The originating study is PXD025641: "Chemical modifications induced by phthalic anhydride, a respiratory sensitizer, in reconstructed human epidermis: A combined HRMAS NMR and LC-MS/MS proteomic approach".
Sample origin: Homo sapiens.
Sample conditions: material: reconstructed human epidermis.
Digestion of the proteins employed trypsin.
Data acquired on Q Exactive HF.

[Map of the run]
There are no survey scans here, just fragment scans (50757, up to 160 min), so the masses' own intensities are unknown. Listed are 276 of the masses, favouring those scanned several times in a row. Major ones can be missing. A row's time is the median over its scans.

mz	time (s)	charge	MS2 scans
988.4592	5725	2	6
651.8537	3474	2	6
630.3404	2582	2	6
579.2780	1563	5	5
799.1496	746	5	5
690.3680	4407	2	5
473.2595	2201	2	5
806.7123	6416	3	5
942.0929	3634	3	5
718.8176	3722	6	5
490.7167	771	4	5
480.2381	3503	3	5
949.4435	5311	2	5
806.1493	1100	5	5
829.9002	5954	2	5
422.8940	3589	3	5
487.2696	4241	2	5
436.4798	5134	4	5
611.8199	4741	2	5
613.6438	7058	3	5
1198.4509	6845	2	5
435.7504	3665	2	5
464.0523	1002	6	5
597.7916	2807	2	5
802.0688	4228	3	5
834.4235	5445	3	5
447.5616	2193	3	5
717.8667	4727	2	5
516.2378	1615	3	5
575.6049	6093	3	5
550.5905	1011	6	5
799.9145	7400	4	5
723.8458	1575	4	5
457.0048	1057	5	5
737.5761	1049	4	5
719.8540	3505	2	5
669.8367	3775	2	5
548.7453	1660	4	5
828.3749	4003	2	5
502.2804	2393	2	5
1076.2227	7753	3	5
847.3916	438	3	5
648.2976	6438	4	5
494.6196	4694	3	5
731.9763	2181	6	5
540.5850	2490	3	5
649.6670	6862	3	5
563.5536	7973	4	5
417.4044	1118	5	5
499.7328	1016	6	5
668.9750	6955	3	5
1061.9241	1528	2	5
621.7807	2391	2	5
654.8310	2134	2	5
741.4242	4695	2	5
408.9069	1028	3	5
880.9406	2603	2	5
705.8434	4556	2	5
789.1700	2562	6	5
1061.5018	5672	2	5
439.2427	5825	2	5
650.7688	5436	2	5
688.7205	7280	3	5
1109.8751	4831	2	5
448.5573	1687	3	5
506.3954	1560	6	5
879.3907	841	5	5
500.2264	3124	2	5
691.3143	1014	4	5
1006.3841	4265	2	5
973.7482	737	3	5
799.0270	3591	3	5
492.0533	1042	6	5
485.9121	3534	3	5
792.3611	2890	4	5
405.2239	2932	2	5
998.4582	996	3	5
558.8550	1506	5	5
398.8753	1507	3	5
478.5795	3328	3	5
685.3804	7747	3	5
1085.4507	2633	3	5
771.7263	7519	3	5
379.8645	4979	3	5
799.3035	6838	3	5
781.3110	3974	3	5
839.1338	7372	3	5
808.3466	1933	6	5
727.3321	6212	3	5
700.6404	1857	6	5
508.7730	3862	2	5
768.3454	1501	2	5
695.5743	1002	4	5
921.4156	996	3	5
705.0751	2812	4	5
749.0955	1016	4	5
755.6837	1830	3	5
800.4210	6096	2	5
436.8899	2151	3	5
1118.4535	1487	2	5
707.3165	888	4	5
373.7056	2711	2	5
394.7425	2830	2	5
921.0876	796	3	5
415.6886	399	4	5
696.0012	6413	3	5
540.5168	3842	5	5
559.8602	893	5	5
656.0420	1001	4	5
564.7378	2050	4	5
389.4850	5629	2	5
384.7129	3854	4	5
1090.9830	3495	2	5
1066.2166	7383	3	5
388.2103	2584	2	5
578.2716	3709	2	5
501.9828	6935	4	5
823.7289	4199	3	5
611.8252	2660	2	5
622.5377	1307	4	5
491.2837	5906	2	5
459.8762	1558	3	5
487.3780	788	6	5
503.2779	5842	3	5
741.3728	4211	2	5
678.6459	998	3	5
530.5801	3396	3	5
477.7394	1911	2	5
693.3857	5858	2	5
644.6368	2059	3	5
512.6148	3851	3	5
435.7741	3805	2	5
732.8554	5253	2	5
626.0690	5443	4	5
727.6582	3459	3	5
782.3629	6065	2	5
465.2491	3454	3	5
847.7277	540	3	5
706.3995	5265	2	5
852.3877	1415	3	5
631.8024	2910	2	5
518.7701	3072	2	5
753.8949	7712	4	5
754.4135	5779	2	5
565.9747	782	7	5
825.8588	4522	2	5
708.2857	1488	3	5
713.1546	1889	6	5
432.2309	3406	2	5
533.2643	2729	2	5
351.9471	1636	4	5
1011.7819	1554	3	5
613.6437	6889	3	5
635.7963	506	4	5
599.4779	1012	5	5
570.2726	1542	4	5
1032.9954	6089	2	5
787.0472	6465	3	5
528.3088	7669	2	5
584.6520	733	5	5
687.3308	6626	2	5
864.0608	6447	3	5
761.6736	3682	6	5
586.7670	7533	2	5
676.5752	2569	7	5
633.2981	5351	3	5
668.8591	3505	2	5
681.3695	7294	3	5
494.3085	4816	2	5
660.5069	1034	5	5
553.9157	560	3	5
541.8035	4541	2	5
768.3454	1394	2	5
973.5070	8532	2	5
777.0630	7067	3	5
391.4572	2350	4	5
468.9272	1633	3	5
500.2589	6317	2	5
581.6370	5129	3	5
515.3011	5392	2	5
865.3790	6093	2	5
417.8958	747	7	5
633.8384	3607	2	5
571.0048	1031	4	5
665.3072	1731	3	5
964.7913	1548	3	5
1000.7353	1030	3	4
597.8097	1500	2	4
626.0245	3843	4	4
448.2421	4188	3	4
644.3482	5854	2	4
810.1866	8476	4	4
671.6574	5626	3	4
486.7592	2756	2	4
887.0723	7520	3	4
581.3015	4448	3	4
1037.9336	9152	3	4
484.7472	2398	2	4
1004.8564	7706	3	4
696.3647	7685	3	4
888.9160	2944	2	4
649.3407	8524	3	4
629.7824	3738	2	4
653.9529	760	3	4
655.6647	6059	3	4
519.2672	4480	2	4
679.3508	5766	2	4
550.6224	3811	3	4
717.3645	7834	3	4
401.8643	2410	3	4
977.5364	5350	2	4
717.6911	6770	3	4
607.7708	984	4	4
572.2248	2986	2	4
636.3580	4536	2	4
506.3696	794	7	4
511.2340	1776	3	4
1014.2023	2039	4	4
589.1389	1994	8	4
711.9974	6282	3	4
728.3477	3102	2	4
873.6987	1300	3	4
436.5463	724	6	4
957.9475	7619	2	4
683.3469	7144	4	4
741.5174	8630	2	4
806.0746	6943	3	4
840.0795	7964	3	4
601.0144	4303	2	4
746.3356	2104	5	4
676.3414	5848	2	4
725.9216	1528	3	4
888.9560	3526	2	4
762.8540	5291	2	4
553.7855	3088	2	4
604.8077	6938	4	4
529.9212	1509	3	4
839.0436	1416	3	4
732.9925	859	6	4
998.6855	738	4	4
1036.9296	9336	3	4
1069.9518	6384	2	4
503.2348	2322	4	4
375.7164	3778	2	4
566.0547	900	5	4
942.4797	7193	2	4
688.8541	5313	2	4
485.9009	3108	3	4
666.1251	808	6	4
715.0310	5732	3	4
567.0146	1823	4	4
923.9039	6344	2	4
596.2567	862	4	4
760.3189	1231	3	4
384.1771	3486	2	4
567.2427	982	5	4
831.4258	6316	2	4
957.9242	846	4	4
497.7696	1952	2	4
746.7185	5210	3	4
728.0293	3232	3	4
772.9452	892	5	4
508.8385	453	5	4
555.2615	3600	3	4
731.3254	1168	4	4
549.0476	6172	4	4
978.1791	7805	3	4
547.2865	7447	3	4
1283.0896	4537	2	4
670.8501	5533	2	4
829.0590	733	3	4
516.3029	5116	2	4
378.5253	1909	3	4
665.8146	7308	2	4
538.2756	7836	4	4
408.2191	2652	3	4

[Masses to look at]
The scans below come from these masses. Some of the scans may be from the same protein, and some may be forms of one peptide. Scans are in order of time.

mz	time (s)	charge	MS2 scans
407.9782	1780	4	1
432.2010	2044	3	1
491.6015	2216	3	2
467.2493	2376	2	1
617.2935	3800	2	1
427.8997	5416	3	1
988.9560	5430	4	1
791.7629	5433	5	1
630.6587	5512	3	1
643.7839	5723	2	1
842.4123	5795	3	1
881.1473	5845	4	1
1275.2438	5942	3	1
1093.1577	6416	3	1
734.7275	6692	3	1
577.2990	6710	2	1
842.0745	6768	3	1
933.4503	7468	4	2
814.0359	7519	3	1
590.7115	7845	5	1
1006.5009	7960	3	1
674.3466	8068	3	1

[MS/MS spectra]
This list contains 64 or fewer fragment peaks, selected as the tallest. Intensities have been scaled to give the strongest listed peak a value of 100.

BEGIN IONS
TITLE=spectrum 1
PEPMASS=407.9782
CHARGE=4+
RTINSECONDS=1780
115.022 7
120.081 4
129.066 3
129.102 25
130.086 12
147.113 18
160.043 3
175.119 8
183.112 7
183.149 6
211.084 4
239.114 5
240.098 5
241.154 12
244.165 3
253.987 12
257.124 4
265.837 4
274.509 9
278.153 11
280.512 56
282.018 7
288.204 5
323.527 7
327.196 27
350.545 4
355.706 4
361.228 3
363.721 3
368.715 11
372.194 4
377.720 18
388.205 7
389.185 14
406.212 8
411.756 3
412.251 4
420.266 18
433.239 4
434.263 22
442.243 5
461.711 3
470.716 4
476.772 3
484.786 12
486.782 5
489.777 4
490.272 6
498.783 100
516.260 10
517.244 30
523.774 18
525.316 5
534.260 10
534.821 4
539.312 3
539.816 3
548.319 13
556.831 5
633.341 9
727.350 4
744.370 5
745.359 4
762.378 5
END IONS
Best candidate: RRKPDTIEVQQMK (prob. 99%)
Protein: Moesin (MSN, P26038) (or a close relative)
Peak identities: 147.113 = y1, 278.153 = y2, 406.212 = y3, 633.341 = y5, 762.378 = y6, 327.196 = b5++, 377.720 = b6++, 434.263 = b7++, 498.783 = b8++, 548.319 = b9++, 129.102 = y1-H2O, 130.086 = y1-NH3, 389.185 = y3-NH3, 516.260 = y4-H2O, 517.244 = y4-NH3, 744.370 = y6-H2O, 745.359 = y6-NH3, 368.715 = b6-H2O++, 489.777 = b8-H2O++, 490.272 = b8-NH3++, 539.312 = b9-H2O++, 257.124 = int QQ, 539.816 = b9-H2O++ iso1

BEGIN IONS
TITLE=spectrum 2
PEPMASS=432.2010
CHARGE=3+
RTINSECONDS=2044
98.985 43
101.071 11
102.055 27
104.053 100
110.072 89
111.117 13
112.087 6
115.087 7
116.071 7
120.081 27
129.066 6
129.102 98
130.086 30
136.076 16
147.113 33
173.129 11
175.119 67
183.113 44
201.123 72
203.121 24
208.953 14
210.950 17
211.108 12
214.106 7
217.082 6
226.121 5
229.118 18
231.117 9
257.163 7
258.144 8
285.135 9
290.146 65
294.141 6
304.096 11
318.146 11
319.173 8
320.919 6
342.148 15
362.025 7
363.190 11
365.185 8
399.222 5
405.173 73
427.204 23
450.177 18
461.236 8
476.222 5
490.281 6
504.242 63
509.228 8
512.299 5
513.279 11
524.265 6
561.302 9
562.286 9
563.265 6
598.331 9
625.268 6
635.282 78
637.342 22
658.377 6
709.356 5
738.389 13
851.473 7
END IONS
Best candidate: HFKEQMESMK (prob. 99%)
Protein: NACHT, LRR and PYD domains-containing protein 10 (NLRP10, Q86W26)
Peak identities: 147.113 = y1, 365.185 = y3, 625.268 = y5, 285.135 = b2, 509.228 = b8++, 129.102 = y1-H2O, 130.086 = y1-NH3, 476.222 = y4-H2O, 524.265 = b4-H2O, 101.071 = immonium Q, 102.055 = immonium E, 104.053 = immonium M, 110.072 = immonium H, 120.081 = immonium F
Likely interfering peptide: VTDKLTPIHDR, charge 3, m/z 432.24; its peaks: 175.119 = y1, 201.123 = b2, 290.146 = y2, 427.204 = y3, 637.342 = y5, 658.377 = b6, 738.389 = y6, 851.473 = y7

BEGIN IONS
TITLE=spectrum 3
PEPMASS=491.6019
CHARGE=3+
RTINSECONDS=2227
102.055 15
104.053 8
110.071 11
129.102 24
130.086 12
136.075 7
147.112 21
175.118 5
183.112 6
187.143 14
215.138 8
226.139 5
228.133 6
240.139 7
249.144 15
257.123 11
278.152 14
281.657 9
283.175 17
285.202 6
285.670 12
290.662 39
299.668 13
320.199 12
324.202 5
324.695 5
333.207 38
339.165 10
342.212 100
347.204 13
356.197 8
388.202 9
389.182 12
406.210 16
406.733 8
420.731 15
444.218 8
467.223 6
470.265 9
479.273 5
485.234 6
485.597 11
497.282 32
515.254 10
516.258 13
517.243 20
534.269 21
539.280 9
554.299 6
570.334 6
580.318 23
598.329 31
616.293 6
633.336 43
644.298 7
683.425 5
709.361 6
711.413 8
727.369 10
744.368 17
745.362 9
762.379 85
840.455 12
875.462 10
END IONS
Against scan 1, this peptide measures about 156.10 Da lighter. Shared peaks include that scan's y1, y2, y3, y5 and y6. Moved by the same mass, divided by the ion's charge: scan 1's b5++ to 249.144 (b4++ here), b6++ to 299.668 (b5++ here), b8++ to 420.731 (b7++ here), b9++ to 470.265 (b8++ here).
Best candidate: RKPDTIEVQQMK (prob. 99%)
Protein: Moesin (MSN, P26038) (or a close relative)
Peak identities: 147.112 = y1, 278.152 = y2, 406.210 = y3, 534.269 = y4, 633.336 = y5, 762.379 = y6, 875.462 = y7, 285.202 = b2, 497.282 = b4, 249.144 = b4++, 598.329 = b5, 299.668 = b5++, 711.413 = b6, 840.455 = b7, 420.731 = b7++, 470.265 = b8++, 129.102 = y1-H2O, 130.086 = y1-NH3, 388.202 = y3-H2O, 389.182 = y3-NH3, 516.258 = y4-H2O, 517.243 = y4-NH3, 744.368 = y6-H2O, 479.273 = b4-H2O, 240.139 = b4-H2O++, 580.318 = b5-H2O, 290.662 = b5-H2O++, 347.204 = b6-H2O++, 570.334 = a5, 485.597 = parent-H2O+++, 187.143 = int TI-CO, 215.138 = int TI, 228.133 = int VQ, 257.123 = int QQ, 485.234 = int EVQQ, 102.055 = immonium E, 104.053 = immonium M

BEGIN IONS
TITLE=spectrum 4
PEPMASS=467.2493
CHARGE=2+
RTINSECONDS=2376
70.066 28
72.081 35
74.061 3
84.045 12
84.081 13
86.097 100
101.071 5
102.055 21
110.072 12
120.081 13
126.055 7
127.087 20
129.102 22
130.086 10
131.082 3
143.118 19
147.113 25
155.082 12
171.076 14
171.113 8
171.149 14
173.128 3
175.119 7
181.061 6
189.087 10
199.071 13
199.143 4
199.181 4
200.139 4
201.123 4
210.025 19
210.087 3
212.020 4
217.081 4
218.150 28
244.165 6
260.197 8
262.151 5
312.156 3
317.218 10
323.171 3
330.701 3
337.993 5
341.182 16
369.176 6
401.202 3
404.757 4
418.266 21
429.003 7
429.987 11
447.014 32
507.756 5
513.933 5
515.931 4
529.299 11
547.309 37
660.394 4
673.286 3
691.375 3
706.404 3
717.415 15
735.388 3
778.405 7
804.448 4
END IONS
Best candidate: ESGLETVAK (prob. 99%)
Protein: Glucose-6-phosphate exchanger SLC37A2 (SLC37A2, Q8TED4)
Peak identities: 147.113 = y1, 218.150 = y2, 317.218 = y3, 418.266 = y4, 547.309 = y5, 660.394 = y6, 330.701 = y6++, 717.415 = y7, 804.448 = y8, 217.081 = b2, 129.102 = y1-H2O, 130.086 = y1-NH3, 200.139 = y2-H2O, 201.123 = y2-NH3, 529.299 = y5-H2O, 199.071 = b2-H2O, 369.176 = b4-H2O, 102.055 = a1, 189.087 = a2, 143.118 = int GL-CO, 171.113 = int GL, 401.202 = int GLET, 72.081 = immonium V, 74.061 = immonium T, 84.045 = immonium E-H2O, 84.081 = immonium K-NH3, 86.097 = immonium L/I

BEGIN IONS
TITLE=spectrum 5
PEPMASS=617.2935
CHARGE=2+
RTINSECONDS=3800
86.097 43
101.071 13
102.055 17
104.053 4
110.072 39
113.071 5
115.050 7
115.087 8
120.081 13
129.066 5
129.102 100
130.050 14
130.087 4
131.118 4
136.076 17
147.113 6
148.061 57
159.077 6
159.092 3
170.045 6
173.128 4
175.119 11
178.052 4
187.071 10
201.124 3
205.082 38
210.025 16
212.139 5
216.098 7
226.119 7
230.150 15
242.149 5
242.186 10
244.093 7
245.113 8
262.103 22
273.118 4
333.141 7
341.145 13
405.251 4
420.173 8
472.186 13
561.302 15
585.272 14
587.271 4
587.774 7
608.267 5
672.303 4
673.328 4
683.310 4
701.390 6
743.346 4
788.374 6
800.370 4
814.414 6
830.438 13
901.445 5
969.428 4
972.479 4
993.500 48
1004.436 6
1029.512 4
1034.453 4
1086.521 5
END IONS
Best candidate: TKPQDMISAGGE (prob. 99%)
Protein: Calpastatin (CAST, P20810)
Peak identities: 148.061 = y1, 205.082 = y2, 262.103 = y3, 333.141 = y4, 420.173 = y5, 1004.436 = y10, 230.150 = b2, 814.414 = b7, 901.445 = b8, 972.479 = b9, 1029.512 = b10, 1086.521 = b11, 130.050 = y1-H2O, 187.071 = y2-H2O, 244.093 = y3-H2O, 212.139 = b2-H2O, 216.098 = int SAG, 273.118 = int SAGG, 341.145 = int PQD, 472.186 = int PQDM, 585.272 = int PQDMI, 672.303 = int PQDMIS, 86.097 = immonium L/I, 101.071 = immonium Q, 102.055 = immonium E, 104.053 = immonium M

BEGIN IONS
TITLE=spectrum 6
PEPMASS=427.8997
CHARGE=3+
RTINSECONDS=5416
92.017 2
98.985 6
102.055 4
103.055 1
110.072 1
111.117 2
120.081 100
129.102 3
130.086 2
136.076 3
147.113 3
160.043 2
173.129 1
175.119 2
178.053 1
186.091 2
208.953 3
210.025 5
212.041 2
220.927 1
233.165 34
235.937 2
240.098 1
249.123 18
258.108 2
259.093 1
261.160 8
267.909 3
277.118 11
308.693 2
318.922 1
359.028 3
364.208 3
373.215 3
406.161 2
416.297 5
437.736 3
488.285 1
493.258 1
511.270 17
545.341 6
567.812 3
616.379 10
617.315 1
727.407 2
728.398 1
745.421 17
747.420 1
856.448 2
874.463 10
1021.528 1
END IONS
Best candidate: FLFEEAELRK (prob. 99%)
Protein: NACHT, LRR and PYD domains-containing protein 10 (NLRP10, Q86W26)
Peak identities: 147.113 = y1, 416.297 = y3, 545.341 = y4, 616.379 = y5, 308.693 = y5++, 745.421 = y6, 373.215 = y6++, 874.463 = y7, 437.736 = y7++, 1021.528 = y8, 511.270 = y8++, 567.812 = y9++, 261.160 = b2, 129.102 = y1-H2O, 130.086 = y1-NH3, 727.407 = y6-H2O, 728.398 = y6-NH3, 364.208 = y6-H2O++, 856.448 = y7-H2O, 233.165 = a2, 249.123 = int FE-CO, 259.093 = int EE, 277.118 = int FE, 406.161 = int FEE, 102.055 = immonium E, 120.081 = immonium F

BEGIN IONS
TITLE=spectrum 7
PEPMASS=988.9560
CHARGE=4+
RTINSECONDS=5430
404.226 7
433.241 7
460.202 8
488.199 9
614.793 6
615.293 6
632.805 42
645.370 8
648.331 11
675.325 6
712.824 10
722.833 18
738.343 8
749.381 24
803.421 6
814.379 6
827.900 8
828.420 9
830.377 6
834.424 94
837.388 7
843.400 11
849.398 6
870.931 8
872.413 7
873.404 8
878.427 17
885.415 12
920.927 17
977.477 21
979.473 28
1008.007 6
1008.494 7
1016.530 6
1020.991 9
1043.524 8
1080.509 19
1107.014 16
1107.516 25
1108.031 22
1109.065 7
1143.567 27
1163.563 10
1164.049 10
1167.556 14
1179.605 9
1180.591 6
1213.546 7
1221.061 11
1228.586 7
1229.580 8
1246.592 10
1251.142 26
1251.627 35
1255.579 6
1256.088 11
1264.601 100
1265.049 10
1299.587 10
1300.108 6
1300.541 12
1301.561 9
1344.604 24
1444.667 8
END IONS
Best candidate: KSEDSKKPADDQDPIDALSGDLDSC(+57.02)PSTTETSQNTAK isolated at M+1 (prob. 99%)
Protein: Calpastatin (CAST, P20810)
Peak identities: 433.241 = y4, 648.331 = y6, 749.381 = y7, 878.427 = y8, 979.473 = y9, 1080.509 = y10, 1167.556 = y11, 1264.601 = y12, 632.805 = y12++, 712.824 = y13++, 460.202 = b4, 675.325 = b6, 803.421 = b7, 1444.667 = b13, 722.833 = b13++, 827.900 = b15++, 885.415 = b16++, 920.927 = b17++, 977.477 = b18++, 1020.991 = b19++, 1107.014 = b21++, 738.343 = b21+++, 1163.563 = b22++, 1221.061 = b23++, 814.379 = b23+++, 843.400 = b24+++, 1344.604 = b25++, 1246.592 = y12-H2O, 1255.579 = b24-H2O++, 1256.088 = b24-NH3++, 1107.516 = b21++ iso1

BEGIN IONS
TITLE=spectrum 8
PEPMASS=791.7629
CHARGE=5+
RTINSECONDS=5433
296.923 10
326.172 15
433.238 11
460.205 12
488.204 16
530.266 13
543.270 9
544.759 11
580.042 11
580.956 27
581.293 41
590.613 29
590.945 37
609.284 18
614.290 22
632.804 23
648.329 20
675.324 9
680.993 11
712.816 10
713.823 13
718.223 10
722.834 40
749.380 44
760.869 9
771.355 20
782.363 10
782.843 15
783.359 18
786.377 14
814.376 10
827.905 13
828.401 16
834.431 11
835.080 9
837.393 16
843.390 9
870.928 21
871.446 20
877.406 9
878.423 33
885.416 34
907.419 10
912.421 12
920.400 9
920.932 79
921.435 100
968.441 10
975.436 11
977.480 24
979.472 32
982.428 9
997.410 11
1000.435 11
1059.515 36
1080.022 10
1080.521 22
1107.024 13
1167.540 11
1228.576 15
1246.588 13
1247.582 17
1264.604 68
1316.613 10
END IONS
Best candidate: KSEDSKKPADDQDPIDALSGDLDSC(+57.02)PSTTETSQNTAK isolated at M+3 (prob. 99%)
Protein: Calpastatin (CAST, P20810)
Peak identities: 433.238 = y4, 648.329 = y6, 749.380 = y7, 878.423 = y8, 979.472 = y9, 1080.521 = y10, 1167.540 = y11, 1264.604 = y12, 632.804 = y12++, 712.816 = y13++, 460.205 = b4, 675.324 = b6, 722.834 = b13++, 771.355 = b14++, 827.905 = b15++, 885.416 = b16++, 590.613 = b16+++, 920.932 = b17++, 614.290 = b17+++, 977.480 = b18++, 680.993 = b19+++, 1107.024 = b21++, 814.376 = b23+++, 843.390 = b24+++, 1246.588 = y12-H2O, 1247.582 = y12-NH3, 713.823 = b13-H2O++, 912.421 = b17-NH3++, 326.172 = int DPI, 590.945 = b16+++ iso1, 828.401 = b15++ iso1, 921.435 = b17++ iso1

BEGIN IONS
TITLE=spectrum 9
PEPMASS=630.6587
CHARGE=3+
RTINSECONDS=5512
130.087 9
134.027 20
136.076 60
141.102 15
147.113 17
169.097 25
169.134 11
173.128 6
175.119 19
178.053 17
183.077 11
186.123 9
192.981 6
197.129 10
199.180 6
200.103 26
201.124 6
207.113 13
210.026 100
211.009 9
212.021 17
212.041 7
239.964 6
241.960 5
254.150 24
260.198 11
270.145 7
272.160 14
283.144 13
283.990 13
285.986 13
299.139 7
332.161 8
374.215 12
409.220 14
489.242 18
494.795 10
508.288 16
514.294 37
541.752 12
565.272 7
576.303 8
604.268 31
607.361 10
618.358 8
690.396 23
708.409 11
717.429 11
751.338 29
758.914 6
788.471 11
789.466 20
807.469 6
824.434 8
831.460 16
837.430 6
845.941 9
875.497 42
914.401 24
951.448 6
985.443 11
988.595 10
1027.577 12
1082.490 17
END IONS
Best candidate: AQMVQ(+0.98)EDLEKTRAELK (prob. 20%) or AQMVQEDLEKTR(+0.98)AELK (prob. 5%) or another sequence or form (prob. 75%)
Localization is not certain.
Protein: Moesin (MSN, P26038), if the peptide is right
Peak identities for the leading candidate: 147.113 = y1, 260.198 = y2, 717.429 = y6, 845.941 = y14++, 200.103 = b2, 130.087 = y1-NH3, 837.430 = y14-NH3++, 183.077 = b2-NH3

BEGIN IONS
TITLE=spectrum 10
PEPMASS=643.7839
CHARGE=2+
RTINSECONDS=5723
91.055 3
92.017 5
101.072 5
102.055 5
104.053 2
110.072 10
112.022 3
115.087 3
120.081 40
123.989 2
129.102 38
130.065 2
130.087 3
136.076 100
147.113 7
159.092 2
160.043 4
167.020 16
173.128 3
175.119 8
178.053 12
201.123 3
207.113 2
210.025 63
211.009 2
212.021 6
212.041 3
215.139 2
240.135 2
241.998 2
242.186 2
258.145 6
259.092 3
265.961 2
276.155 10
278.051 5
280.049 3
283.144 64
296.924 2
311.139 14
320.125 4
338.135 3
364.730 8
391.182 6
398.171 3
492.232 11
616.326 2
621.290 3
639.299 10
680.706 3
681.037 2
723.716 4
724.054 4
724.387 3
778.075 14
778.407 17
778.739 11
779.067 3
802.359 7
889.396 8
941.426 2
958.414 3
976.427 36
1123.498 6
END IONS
Best candidate: YFSSYFTDEK (prob. 99%)
Protein: NACHT, LRR and PYD domains-containing protein 10 (NLRP10, Q86W26)
Peak identities: 147.113 = y1, 276.155 = y2, 391.182 = y3, 492.232 = y4, 639.299 = y5, 802.359 = y6, 889.396 = y7, 976.427 = y8, 1123.498 = y9, 311.139 = b2, 398.171 = b3, 129.102 = y1-H2O, 130.087 = y1-NH3, 258.145 = y2-H2O, 621.290 = y5-H2O, 958.414 = y8-H2O, 283.144 = a2, 320.125 = int SSY-H2O, 338.135 = int SSY, 102.055 = immonium E, 120.081 = immonium F, 136.076 = immonium Y

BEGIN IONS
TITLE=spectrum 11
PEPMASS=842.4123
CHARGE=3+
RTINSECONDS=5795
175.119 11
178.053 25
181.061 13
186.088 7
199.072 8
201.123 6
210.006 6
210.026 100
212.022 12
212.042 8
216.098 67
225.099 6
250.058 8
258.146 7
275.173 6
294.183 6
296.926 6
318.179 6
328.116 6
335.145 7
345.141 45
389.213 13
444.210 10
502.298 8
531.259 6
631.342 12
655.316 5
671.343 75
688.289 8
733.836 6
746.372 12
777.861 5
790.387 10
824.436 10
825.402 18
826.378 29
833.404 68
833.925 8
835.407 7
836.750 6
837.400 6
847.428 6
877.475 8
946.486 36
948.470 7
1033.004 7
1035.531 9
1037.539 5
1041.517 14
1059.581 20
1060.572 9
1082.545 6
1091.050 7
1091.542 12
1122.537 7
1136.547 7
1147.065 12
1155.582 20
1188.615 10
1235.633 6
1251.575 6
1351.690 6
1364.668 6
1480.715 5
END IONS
Best candidate: SQEVEDKTKEYELLSDELNQK (prob. 99%)
Protein: Kinesin-1 heavy chain (KIF5B, P33176)
Peak identities: 275.173 = y2, 389.213 = y3, 502.298 = y4, 631.342 = y5, 746.372 = y6, 833.404 = y7, 946.486 = y8, 1059.581 = y9, 1188.615 = y10, 1351.690 = y11, 1480.715 = y12, 1041.517 = y17++, 1091.050 = y18++, 1155.582 = y19++, 216.098 = b2, 345.141 = b3, 444.210 = b4, 688.289 = b6, 733.836 = b12++, 790.387 = b13++, 258.146 = y2-NH3, 1033.004 = y17-NH3++, 1082.545 = y18-NH3++, 1147.065 = y19-NH3++, 199.072 = b2-NH3, 328.116 = b3-NH3, 836.750 = parent-NH3+++, 201.123 = int LS

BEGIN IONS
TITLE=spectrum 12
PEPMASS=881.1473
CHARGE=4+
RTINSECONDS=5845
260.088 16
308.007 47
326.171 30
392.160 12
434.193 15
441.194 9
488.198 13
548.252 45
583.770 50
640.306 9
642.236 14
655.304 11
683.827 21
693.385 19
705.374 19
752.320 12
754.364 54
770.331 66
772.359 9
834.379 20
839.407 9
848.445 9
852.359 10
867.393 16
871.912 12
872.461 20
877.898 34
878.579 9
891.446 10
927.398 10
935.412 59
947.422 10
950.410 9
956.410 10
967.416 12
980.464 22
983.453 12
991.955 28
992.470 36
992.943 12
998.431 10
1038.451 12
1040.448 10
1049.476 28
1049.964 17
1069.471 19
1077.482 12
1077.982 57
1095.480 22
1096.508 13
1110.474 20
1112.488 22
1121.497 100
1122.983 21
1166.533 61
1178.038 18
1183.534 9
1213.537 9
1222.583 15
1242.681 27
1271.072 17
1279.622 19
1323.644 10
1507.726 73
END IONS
Best candidate: KPADDQDPIDALSGDLDSC(+57.02)PSTTETSQNTAKDK isolated at M+1 (prob. 90%)
Protein: Calpastatin (CAST, P20810)
Peak identities: 891.446 = y8, 1222.583 = y11, 1323.644 = y12, 1507.726 = y14, 754.364 = y14++, 834.379 = y15++, 877.898 = y16++, 935.412 = y17++, 991.955 = y18++, 1049.476 = y19++, 1077.982 = y20++, 1121.497 = y21++, 1178.038 = y22++, 1213.537 = y23++, 1271.072 = y24++, 655.304 = b6, 770.331 = b7, 867.393 = b8, 434.193 = b8++, 980.464 = b9, 1095.480 = b10, 548.252 = b10++, 1166.533 = b11, 583.770 = b11++, 1279.622 = b12, 640.306 = b12++, 683.827 = b13++, 983.453 = y18-NH3++, 1040.448 = y19-H2O++, 1069.471 = y20-NH3++, 1112.488 = y21-H2O++, 752.320 = b7-H2O, 1077.482 = b10-H2O, 998.431 = b19-H2O++, 260.088 = int SGD, 326.171 = int DPI, 642.236 = int PADDQD

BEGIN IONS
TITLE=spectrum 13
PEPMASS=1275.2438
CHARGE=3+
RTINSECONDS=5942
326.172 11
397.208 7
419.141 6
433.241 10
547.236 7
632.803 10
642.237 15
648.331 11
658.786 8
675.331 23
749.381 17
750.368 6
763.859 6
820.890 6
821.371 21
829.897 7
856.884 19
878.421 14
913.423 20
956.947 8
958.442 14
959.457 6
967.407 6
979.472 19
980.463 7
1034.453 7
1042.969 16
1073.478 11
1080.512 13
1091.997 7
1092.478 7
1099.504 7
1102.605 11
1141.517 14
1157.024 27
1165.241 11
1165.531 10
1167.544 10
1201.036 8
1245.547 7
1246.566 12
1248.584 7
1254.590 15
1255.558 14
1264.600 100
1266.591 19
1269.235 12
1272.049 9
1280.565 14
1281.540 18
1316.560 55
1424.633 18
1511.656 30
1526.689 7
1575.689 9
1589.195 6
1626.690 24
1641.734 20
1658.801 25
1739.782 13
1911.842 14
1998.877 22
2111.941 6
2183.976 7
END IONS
Best candidate: SEDSKKPADDQDPIDALSGDLDSC(+57.02)PSTTETSQNTAK (prob. 90%)
Protein: Calpastatin (CAST, P20810)
Peak identities: 433.241 = y4, 648.331 = y6, 749.381 = y7, 878.421 = y8, 979.472 = y9, 1080.512 = y10, 1167.544 = y11, 1264.600 = y12, 632.803 = y12++, 1424.633 = y13, 1511.656 = y14, 1626.690 = y15, 1739.782 = y16, 1911.842 = y18, 1998.877 = y19, 2111.941 = y20, 1091.997 = y21++, 1254.590 = y24++, 419.141 = b4, 547.236 = b5, 675.331 = b6, 958.442 = b9, 1073.478 = b10, 1316.560 = b12, 658.786 = b12++, 1526.689 = b14, 763.859 = b14++, 1641.734 = b15, 821.371 = b15++, 856.884 = b16++, 913.423 = b17++, 956.947 = b18++, 1042.969 = b20++, 1099.504 = b21++, 1157.024 = b22++, 1280.565 = b24++, 1245.547 = y24-H2O++, 1034.453 = b20-NH3++, 1272.049 = b24-NH3++, 1269.235 = parent-H2O+++, 326.172 = int DPI, 397.208 = int PIDA, 642.237 = int PADDQD

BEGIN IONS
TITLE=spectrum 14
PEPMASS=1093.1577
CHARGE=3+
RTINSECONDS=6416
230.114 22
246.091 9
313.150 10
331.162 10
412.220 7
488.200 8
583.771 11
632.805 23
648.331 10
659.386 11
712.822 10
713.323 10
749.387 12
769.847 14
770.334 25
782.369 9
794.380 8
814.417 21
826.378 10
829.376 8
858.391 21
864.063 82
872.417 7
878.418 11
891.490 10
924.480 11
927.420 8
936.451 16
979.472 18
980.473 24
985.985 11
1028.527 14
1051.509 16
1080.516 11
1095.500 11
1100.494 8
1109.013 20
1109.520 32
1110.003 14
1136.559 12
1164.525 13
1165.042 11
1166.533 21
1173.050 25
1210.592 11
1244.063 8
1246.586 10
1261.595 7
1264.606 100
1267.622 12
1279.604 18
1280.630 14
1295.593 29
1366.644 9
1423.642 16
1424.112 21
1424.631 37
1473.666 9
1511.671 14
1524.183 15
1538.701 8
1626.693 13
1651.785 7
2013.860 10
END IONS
Against scan 13, the neutral mass is about 546.26 Da lighter. Shared peaks include scan 13's y8, y9, y10, y12, y12++, y13, y14 and y15. Shifted by that mass, divided by the ion's charge: scan 13's b15 to 1095.500 (b10 here), b20++ to 769.847 (b15++ here).
Best candidate: KPADDQDPIDALSGDLDSC(+57.02)PSTTETSQNTAK (prob. 99%)
Protein: Calpastatin (CAST, P20810)
Peak identities: 648.331 = y6, 749.387 = y7, 878.418 = y8, 979.472 = y9, 1080.516 = y10, 1264.606 = y12, 632.805 = y12++, 1424.631 = y13, 712.822 = y13++, 1511.671 = y14, 1626.693 = y15, 412.220 = b4, 770.334 = b7, 980.473 = b9, 1095.500 = b10, 1166.533 = b11, 583.771 = b11++, 1279.604 = b12, 1366.644 = b13, 1538.701 = b15, 769.847 = b15++, 1651.785 = b16, 927.420 = b18++, 2013.860 = b19, 1246.586 = y12-H2O, 1261.595 = b12-H2O, 713.323 = y13++ iso1

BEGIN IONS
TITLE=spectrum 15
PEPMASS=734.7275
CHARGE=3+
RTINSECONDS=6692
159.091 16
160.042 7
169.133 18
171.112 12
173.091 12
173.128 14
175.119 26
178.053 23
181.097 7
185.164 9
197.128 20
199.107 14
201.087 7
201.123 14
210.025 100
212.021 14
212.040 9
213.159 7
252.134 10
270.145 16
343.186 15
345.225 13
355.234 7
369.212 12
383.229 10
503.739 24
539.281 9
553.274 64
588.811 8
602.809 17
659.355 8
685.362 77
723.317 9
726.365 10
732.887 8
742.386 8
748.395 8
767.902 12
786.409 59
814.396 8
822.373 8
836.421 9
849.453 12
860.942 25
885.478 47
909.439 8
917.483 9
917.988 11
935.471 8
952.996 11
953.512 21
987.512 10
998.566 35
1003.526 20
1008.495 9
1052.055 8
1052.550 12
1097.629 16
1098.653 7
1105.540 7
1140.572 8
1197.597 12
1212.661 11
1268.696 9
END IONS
Best candidate: VPTAIWAGGHDVLVTPQDVAR (prob. 99%)
Protein: Lipase member N (LIPN, Q5VXI9)
Peak identities: 175.119 = y1, 345.225 = y3, 685.362 = y6, 343.186 = y6++, 786.409 = y7, 885.478 = y8, 998.566 = y9, 1097.629 = y10, 1212.661 = y11, 767.902 = y15++, 860.942 = y16++, 917.483 = y17++, 952.996 = y18++, 1003.526 = y19++, 1052.055 = y20++, 197.128 = b2, 369.212 = b4, 1105.540 = b11, 553.274 = b11++, 602.809 = b12++, 659.355 = b13++, 169.133 = a2, 171.112 = int VA, 173.091 = int TA, 173.128 = int VT-CO, 181.097 = int PT-H2O, 185.164 = int VL-CO, 199.107 = int PT, 201.123 = int VT, 213.159 = int VL, 252.134 = int PTA-H2O, 270.145 = int PTA, 383.229 = int PTAI, 159.091 = immonium W, 917.988 = y17++ iso1, 1052.550 = y20++ iso1

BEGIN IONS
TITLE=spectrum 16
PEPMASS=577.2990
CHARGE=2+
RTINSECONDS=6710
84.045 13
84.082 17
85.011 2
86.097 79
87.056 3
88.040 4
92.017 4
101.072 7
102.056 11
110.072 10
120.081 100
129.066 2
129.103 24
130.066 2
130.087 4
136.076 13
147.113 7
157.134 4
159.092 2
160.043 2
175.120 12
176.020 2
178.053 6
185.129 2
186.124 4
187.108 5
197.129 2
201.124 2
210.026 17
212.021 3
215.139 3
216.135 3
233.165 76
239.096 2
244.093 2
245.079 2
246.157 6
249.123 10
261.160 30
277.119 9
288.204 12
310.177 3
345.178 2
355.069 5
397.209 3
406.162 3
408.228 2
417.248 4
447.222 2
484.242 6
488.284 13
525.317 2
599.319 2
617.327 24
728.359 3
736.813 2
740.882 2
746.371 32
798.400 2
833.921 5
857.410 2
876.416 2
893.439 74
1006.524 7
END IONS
Against scan 6, the neutral mass is about 128.09 Da lighter. Shared peaks include that scan's b2. Shifted by that mass: scan 6's y3 to 288.204 (y2 here), y4 to 417.248 (y3 here), y5 to 488.284 (y4 here), y6 to 617.327 (y5 here), y7 to 746.371 (y6 here).
Best candidate: FLFEEAELR (prob. 99%)
Protein: NACHT, LRR and PYD domains-containing protein 10 (NLRP10, Q86W26)
Peak identities: 175.120 = y1, 288.204 = y2, 417.248 = y3, 488.284 = y4, 617.327 = y5, 746.371 = y6, 893.439 = y7, 447.222 = y7++, 1006.524 = y8, 261.160 = b2, 408.228 = b3, 599.319 = y5-H2O, 728.359 = y6-H2O, 876.416 = y7-NH3, 233.165 = a2, 249.123 = int FE-CO, 277.119 = int FE, 406.162 = int FEE, 84.045 = immonium E-H2O, 86.097 = immonium L/I, 102.056 = immonium E, 120.081 = immonium F

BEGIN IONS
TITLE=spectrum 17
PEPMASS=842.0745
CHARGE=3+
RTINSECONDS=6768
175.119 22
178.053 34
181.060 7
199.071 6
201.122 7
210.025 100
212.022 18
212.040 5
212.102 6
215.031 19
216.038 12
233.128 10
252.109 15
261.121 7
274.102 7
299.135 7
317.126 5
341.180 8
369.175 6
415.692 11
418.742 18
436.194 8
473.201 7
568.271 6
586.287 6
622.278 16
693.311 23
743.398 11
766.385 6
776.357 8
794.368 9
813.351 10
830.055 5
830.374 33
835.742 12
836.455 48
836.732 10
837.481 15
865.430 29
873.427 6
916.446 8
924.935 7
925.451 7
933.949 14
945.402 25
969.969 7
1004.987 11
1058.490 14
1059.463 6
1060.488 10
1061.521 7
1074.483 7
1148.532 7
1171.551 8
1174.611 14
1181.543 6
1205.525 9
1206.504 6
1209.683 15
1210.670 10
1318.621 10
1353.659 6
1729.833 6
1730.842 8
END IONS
Best candidate: ESGLQAAHPNSIFLIDHAWTC(+57.02)R isolated at M+1 (prob. 85%) or another sequence or form (prob. 15%)
Protein: Tubulin--tyrosine ligase-like protein 12 (TTLL12, Q14166)
Peak identities: 175.119 = y1, 436.194 = y3, 622.278 = y4, 693.311 = y5, 830.374 = y6, 415.692 = y6++, 945.402 = y7, 473.201 = y7++, 1058.490 = y8, 1171.551 = y9, 1318.621 = y10, 1729.833 = y14, 865.430 = y14++, 933.949 = y15++, 1004.987 = y17++, 274.102 = b3, 586.287 = b6, 794.368 = b8, 813.351 = y6-NH3, 924.935 = y15-H2O++, 925.451 = y15-NH3++, 199.071 = b2-H2O, 369.175 = b4-H2O, 568.271 = b6-H2O, 776.357 = b8-H2O, 873.427 = b9-H2O, 1074.483 = b11-H2O, 766.385 = a8, 835.742 = parent-H2O+++, 201.122 = int SI, 212.102 = int PN, 299.135 = int PNS, 1730.842 = y14 iso1

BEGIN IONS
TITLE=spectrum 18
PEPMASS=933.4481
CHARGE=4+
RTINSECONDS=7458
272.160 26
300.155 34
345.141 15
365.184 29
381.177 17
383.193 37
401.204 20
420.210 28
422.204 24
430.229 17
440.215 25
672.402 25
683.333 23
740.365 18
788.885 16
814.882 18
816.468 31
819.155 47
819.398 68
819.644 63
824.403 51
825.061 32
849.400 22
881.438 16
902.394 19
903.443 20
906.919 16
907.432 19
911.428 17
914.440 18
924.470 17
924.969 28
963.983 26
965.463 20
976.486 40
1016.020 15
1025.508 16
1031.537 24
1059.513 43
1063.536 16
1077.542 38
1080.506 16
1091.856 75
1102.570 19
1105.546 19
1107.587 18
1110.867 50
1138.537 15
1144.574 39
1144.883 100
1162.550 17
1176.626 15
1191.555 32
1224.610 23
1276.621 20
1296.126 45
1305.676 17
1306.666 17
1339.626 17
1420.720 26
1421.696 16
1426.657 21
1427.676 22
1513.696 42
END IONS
Best candidate: EGITGPPADSSKPIGPDDAIDALSSDFTC(+57.02)GSPTAAGKK (prob. 90%)
Protein: Calpastatin (CAST, P20810)
Peak identities: 672.402 = y7, 816.468 = y9, 976.486 = y10, 1077.542 = y11, 1224.610 = y12, 1339.626 = y13, 1426.657 = y14, 1513.696 = y15, 849.400 = y17++, 906.919 = y18++, 1162.550 = y23++, 1296.126 = y26++, 1059.513 = y32+++, 1091.856 = y33+++, 1110.867 = y34+++, 300.155 = b3, 401.204 = b4, 903.443 = b19++, 383.193 = b4-H2O, 440.215 = b5-H2O, 907.432 = b10-H2O, 272.160 = a3, 381.177 = int PPAD

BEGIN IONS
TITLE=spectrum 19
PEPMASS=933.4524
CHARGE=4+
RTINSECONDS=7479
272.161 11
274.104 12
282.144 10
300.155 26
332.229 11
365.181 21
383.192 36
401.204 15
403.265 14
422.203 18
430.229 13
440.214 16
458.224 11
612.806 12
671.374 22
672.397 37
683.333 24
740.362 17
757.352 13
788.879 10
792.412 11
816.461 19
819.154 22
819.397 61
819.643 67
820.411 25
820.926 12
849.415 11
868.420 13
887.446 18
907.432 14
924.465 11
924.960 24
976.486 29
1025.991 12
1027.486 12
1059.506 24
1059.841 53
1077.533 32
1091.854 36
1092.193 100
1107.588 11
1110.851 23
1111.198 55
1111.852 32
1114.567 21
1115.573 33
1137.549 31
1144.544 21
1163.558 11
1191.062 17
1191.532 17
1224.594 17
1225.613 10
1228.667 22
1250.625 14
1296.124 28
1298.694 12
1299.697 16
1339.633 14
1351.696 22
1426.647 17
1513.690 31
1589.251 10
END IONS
Same precursor as scan 18 and at about the same time. The peaks in common include that scan's y13, y14, y15, y17++, y26++, y32+++, y33+++ and y34+++.
Best candidate: EGITGPPADSSKPIGPDDAIDALSSDFTC(+57.02)GSPTAAGKK (prob. 90%)
Protein: Calpastatin (CAST, P20810)
Peak identities: 332.229 = y3, 403.265 = y4, 672.397 = y7, 816.461 = y9, 976.486 = y10, 1077.533 = y11, 1224.594 = y12, 612.806 = y12++, 1339.633 = y13, 1426.647 = y14, 1513.690 = y15, 757.352 = y15++, 849.415 = y17++, 1191.062 = y24++, 1296.124 = y26++, 1059.506 = y32+++, 1091.854 = y33+++, 1110.851 = y34+++, 1144.544 = y35+++, 300.155 = b3, 401.204 = b4, 458.224 = b5, 282.144 = b3-H2O, 383.192 = b4-H2O, 440.214 = b5-H2O, 272.161 = a3, 430.229 = a5, 274.104 = int ADS, 1059.841 = y32+++ iso1, 1092.193 = y33+++ iso1

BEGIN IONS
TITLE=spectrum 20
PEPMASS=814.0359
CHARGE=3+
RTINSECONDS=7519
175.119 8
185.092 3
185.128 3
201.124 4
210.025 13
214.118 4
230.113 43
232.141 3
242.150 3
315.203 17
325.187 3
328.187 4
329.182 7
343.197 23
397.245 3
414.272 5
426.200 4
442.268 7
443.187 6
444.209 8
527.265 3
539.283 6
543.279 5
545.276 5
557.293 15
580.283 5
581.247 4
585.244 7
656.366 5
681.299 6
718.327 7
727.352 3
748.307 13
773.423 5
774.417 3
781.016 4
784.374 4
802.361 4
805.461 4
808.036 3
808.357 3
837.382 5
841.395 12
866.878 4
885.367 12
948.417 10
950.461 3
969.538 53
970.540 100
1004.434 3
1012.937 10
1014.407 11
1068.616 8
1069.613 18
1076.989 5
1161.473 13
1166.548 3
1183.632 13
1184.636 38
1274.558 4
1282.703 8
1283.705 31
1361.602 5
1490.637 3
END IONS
Best candidate: VGMKEYELESLFEHYC(+57.02)YSR (prob. 99%)
Protein: Xaa-Pro dipeptidase (PEPD, P12955)
Peak identities: 175.119 = y1, 585.244 = y4, 748.307 = y5, 885.367 = y6, 443.187 = y6++, 1014.407 = y7, 1161.473 = y8, 581.247 = y8++, 1274.558 = y9, 1361.602 = y10, 681.299 = y10++, 1490.637 = y11, 802.361 = y12++, 866.878 = y13++, 948.417 = y14++, 1012.937 = y15++, 1076.989 = y16++, 718.327 = y16+++, 781.016 = y18+++, 545.276 = b5, 837.382 = b7, 950.461 = b8, 1166.548 = b10, 1004.434 = y15-NH3++, 527.265 = b5-H2O, 808.036 = parent-H2O+++, 808.357 = parent-NH3+++
Likely interfering peptide: TGAIVDVPVGEELLGR, charge 2, m/z 812.95; its peaks: 230.113 = b3, 232.141 = y2, 343.197 = b4, 442.268 = b5, 557.293 = b6, 656.366 = b7, 969.538 = y9, 1183.632 = y11, 1282.703 = y12

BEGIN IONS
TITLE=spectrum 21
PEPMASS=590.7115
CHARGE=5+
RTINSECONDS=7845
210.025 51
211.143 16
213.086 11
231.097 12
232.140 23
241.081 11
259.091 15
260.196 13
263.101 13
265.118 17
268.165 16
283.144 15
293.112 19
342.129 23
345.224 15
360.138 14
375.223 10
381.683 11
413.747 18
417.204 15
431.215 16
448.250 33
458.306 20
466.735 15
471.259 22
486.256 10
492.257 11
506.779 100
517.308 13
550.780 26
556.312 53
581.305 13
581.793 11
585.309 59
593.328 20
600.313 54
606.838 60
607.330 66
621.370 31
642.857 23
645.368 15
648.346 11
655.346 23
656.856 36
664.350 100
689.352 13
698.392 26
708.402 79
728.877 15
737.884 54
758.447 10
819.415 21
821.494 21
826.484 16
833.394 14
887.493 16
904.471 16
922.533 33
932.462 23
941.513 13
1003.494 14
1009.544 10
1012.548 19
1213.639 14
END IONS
Best candidate: VPLADMPHAPIGLYFDTVADKIHSVSR (prob. 99%)
Protein: Dual specificity protein phosphatase 14 (DUSP14, O95147)
Peak identities: 448.250 = y4, 585.309 = y5, 698.392 = y6, 826.484 = y7, 413.747 = y7++, 941.513 = y8, 471.259 = y8++, 1012.548 = y9, 506.779 = y9++, 556.312 = y10++, 606.838 = y11++, 664.350 = y12++, 737.884 = y13++, 492.257 = y13+++, 819.415 = y14++, 904.471 = y16++, 1009.544 = y18++, 431.215 = b8++, 932.462 = b9, 466.735 = b9++, 600.313 = b12++, 656.856 = b13++, 655.346 = y12-H2O++, 728.877 = y13-H2O++, 211.143 = int PL, 263.101 = int FD, 268.165 = int PIG

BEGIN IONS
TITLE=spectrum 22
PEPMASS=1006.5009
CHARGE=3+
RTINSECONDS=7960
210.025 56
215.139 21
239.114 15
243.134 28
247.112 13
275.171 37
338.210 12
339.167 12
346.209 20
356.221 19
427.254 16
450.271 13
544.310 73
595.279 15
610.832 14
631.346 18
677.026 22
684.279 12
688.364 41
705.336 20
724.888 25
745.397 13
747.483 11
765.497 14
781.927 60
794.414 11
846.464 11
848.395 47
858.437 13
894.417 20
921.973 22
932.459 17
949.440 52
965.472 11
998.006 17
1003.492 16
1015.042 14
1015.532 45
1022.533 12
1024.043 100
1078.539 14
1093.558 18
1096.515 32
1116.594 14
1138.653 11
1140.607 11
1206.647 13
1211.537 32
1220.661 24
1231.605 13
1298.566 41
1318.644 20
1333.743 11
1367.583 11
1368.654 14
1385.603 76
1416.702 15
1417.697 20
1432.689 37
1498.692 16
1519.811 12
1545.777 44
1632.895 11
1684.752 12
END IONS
Best candidate: ELLAKPIGPDDAIDALSSDFTC(+57.02)GSPTAAGK (prob. 99%)
Protein: a variant or close relative of Calpastatin (CAST, P20810)
Peak identities: 275.171 = y3, 346.209 = y4, 544.310 = y6, 631.346 = y7, 688.364 = y8, 848.395 = y9, 949.440 = y10, 1096.515 = y11, 1211.537 = y12, 1298.566 = y13, 1385.603 = y14, 1498.692 = y15, 1684.752 = y17, 243.134 = b2, 356.221 = b3, 427.254 = b4, 765.497 = b7, 1220.661 = b12, 610.832 = b12++, 1333.743 = b13, 724.888 = b14++, 1519.811 = b15, 1632.895 = b16, 1367.583 = y14-H2O, 338.210 = b3-H2O, 747.483 = b7-H2O, 215.139 = a2

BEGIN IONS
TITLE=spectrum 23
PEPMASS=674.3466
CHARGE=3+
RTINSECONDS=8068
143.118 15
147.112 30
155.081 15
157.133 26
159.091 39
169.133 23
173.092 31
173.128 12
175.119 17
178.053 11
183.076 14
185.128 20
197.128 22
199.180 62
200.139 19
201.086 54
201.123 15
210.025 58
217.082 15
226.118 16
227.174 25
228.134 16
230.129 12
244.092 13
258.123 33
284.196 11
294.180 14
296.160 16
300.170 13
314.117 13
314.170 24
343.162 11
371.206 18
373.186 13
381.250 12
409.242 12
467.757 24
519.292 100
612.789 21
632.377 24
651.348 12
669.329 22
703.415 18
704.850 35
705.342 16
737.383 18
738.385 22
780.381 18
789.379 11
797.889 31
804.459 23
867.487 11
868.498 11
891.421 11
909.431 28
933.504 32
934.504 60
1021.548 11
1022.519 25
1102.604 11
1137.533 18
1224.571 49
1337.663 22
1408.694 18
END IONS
Best candidate: EALLWALSDLEENDFKK (prob. 98%)
Protein: NACHT, LRR and PYD domains-containing protein 10 (NLRP10, Q86W26)
Peak identities: 147.112 = y1, 651.348 = y5, 780.381 = y6, 909.431 = y7, 1022.519 = y8, 1137.533 = y9, 1224.571 = y10, 612.789 = y10++, 1337.663 = y11, 669.329 = y11++, 1408.694 = y12, 704.850 = y12++, 797.889 = y13++, 201.086 = b2, 314.170 = b3, 519.292 = y4-H2O, 891.421 = y7-H2O, 789.379 = y13-NH3++, 183.076 = b2-H2O, 296.160 = b3-H2O, 409.242 = b4-H2O, 173.092 = a2, 157.133 = int AL-CO, 173.128 = int LS-CO, 185.128 = int AL, 201.123 = int LS, 230.129 = int WA-CO, 244.092 = int EN, 258.123 = int WA, 300.170 = int LW, 371.206 = int LWA, 159.091 = immonium W
Likely interfering peptide: IIGLDQVAGMSETALPGAFK, charge 3, m/z 673.36; its peaks: 227.174 = b2, 284.196 = b3, 294.180 = y2, 632.377 = y6, 703.415 = y7, 804.459 = y8, 867.487 = b9, 933.504 = y9

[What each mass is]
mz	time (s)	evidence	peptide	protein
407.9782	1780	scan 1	RRKPDTIEVQQMK	MSN (or a close relative)
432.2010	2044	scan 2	HFKEQMESMK	NLRP10
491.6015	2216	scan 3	RKPDTIEVQQMK	MSN (or a close relative)
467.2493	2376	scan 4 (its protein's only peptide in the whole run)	ESGLETVAK	SLC37A2 (rests on one peptide)
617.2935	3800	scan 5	TKPQDMISAGGE	CAST
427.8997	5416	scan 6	FLFEEAELRK	NLRP10
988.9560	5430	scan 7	KSEDSKKPADDQDPIDALSGDLDSC(+57.02)PSTTETSQNTAK isolated at M+1	CAST
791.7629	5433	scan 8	KSEDSKKPADDQDPIDALSGDLDSC(+57.02)PSTTETSQNTAK isolated at M+3	CAST
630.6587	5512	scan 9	AQMVQ(+0.98)EDLEKTRAELK (only a guess)	MSN, if the peptide is right
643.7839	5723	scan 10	YFSSYFTDEK	NLRP10
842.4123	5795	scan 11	SQEVEDKTKEYELLSDELNQK	KIF5B
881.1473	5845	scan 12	KPADDQDPIDALSGDLDSC(+57.02)PSTTETSQNTAKDK isolated at M+1	CAST
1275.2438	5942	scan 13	SEDSKKPADDQDPIDALSGDLDSC(+57.02)PSTTETSQNTAK	CAST
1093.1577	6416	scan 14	KPADDQDPIDALSGDLDSC(+57.02)PSTTETSQNTAK	CAST
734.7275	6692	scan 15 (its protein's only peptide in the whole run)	VPTAIWAGGHDVLVTPQDVAR	LIPN (rests on one peptide)
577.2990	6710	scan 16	FLFEEAELR	NLRP10
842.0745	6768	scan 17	ESGLQAAHPNSIFLIDHAWTC(+57.02)R isolated at M+1	TTLL12
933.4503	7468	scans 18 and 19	EGITGPPADSSKPIGPDDAIDALSSDFTC(+57.02)GSPTAAGKK	CAST
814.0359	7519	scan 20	VGMKEYELESLFEHYC(+57.02)YSR	PEPD
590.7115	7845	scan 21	VPLADMPHAPIGLYFDTVADKIHSVSR	DUSP14
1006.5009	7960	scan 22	ELLAKPIGPDDAIDALSSDFTC(+57.02)GSPTAAGK	a variant or close relative of CAST
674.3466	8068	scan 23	EALLWALSDLEENDFKK	NLRP10

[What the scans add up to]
- Scans 1 and 3: 2 peptides of Moesin (MSN, P26038). These scans cover residues 294-306 of its 577 residues. Each could also come from a close relative. Scan 9 may belong here too.
- Scans 2, 6, 10, 16 and 23: 5 peptides of NACHT, LRR and PYD domains-containing protein 10 (NLRP10, Q86W26). These scans cover residues 11-27, 323-332, 426-435 and 547-556 of its 655 residues.
- Scans 5, 7, 8, 12, 13, 14, 18, 19 and 22: 7 peptides of Calpastatin (CAST, P20810) or of its close relatives.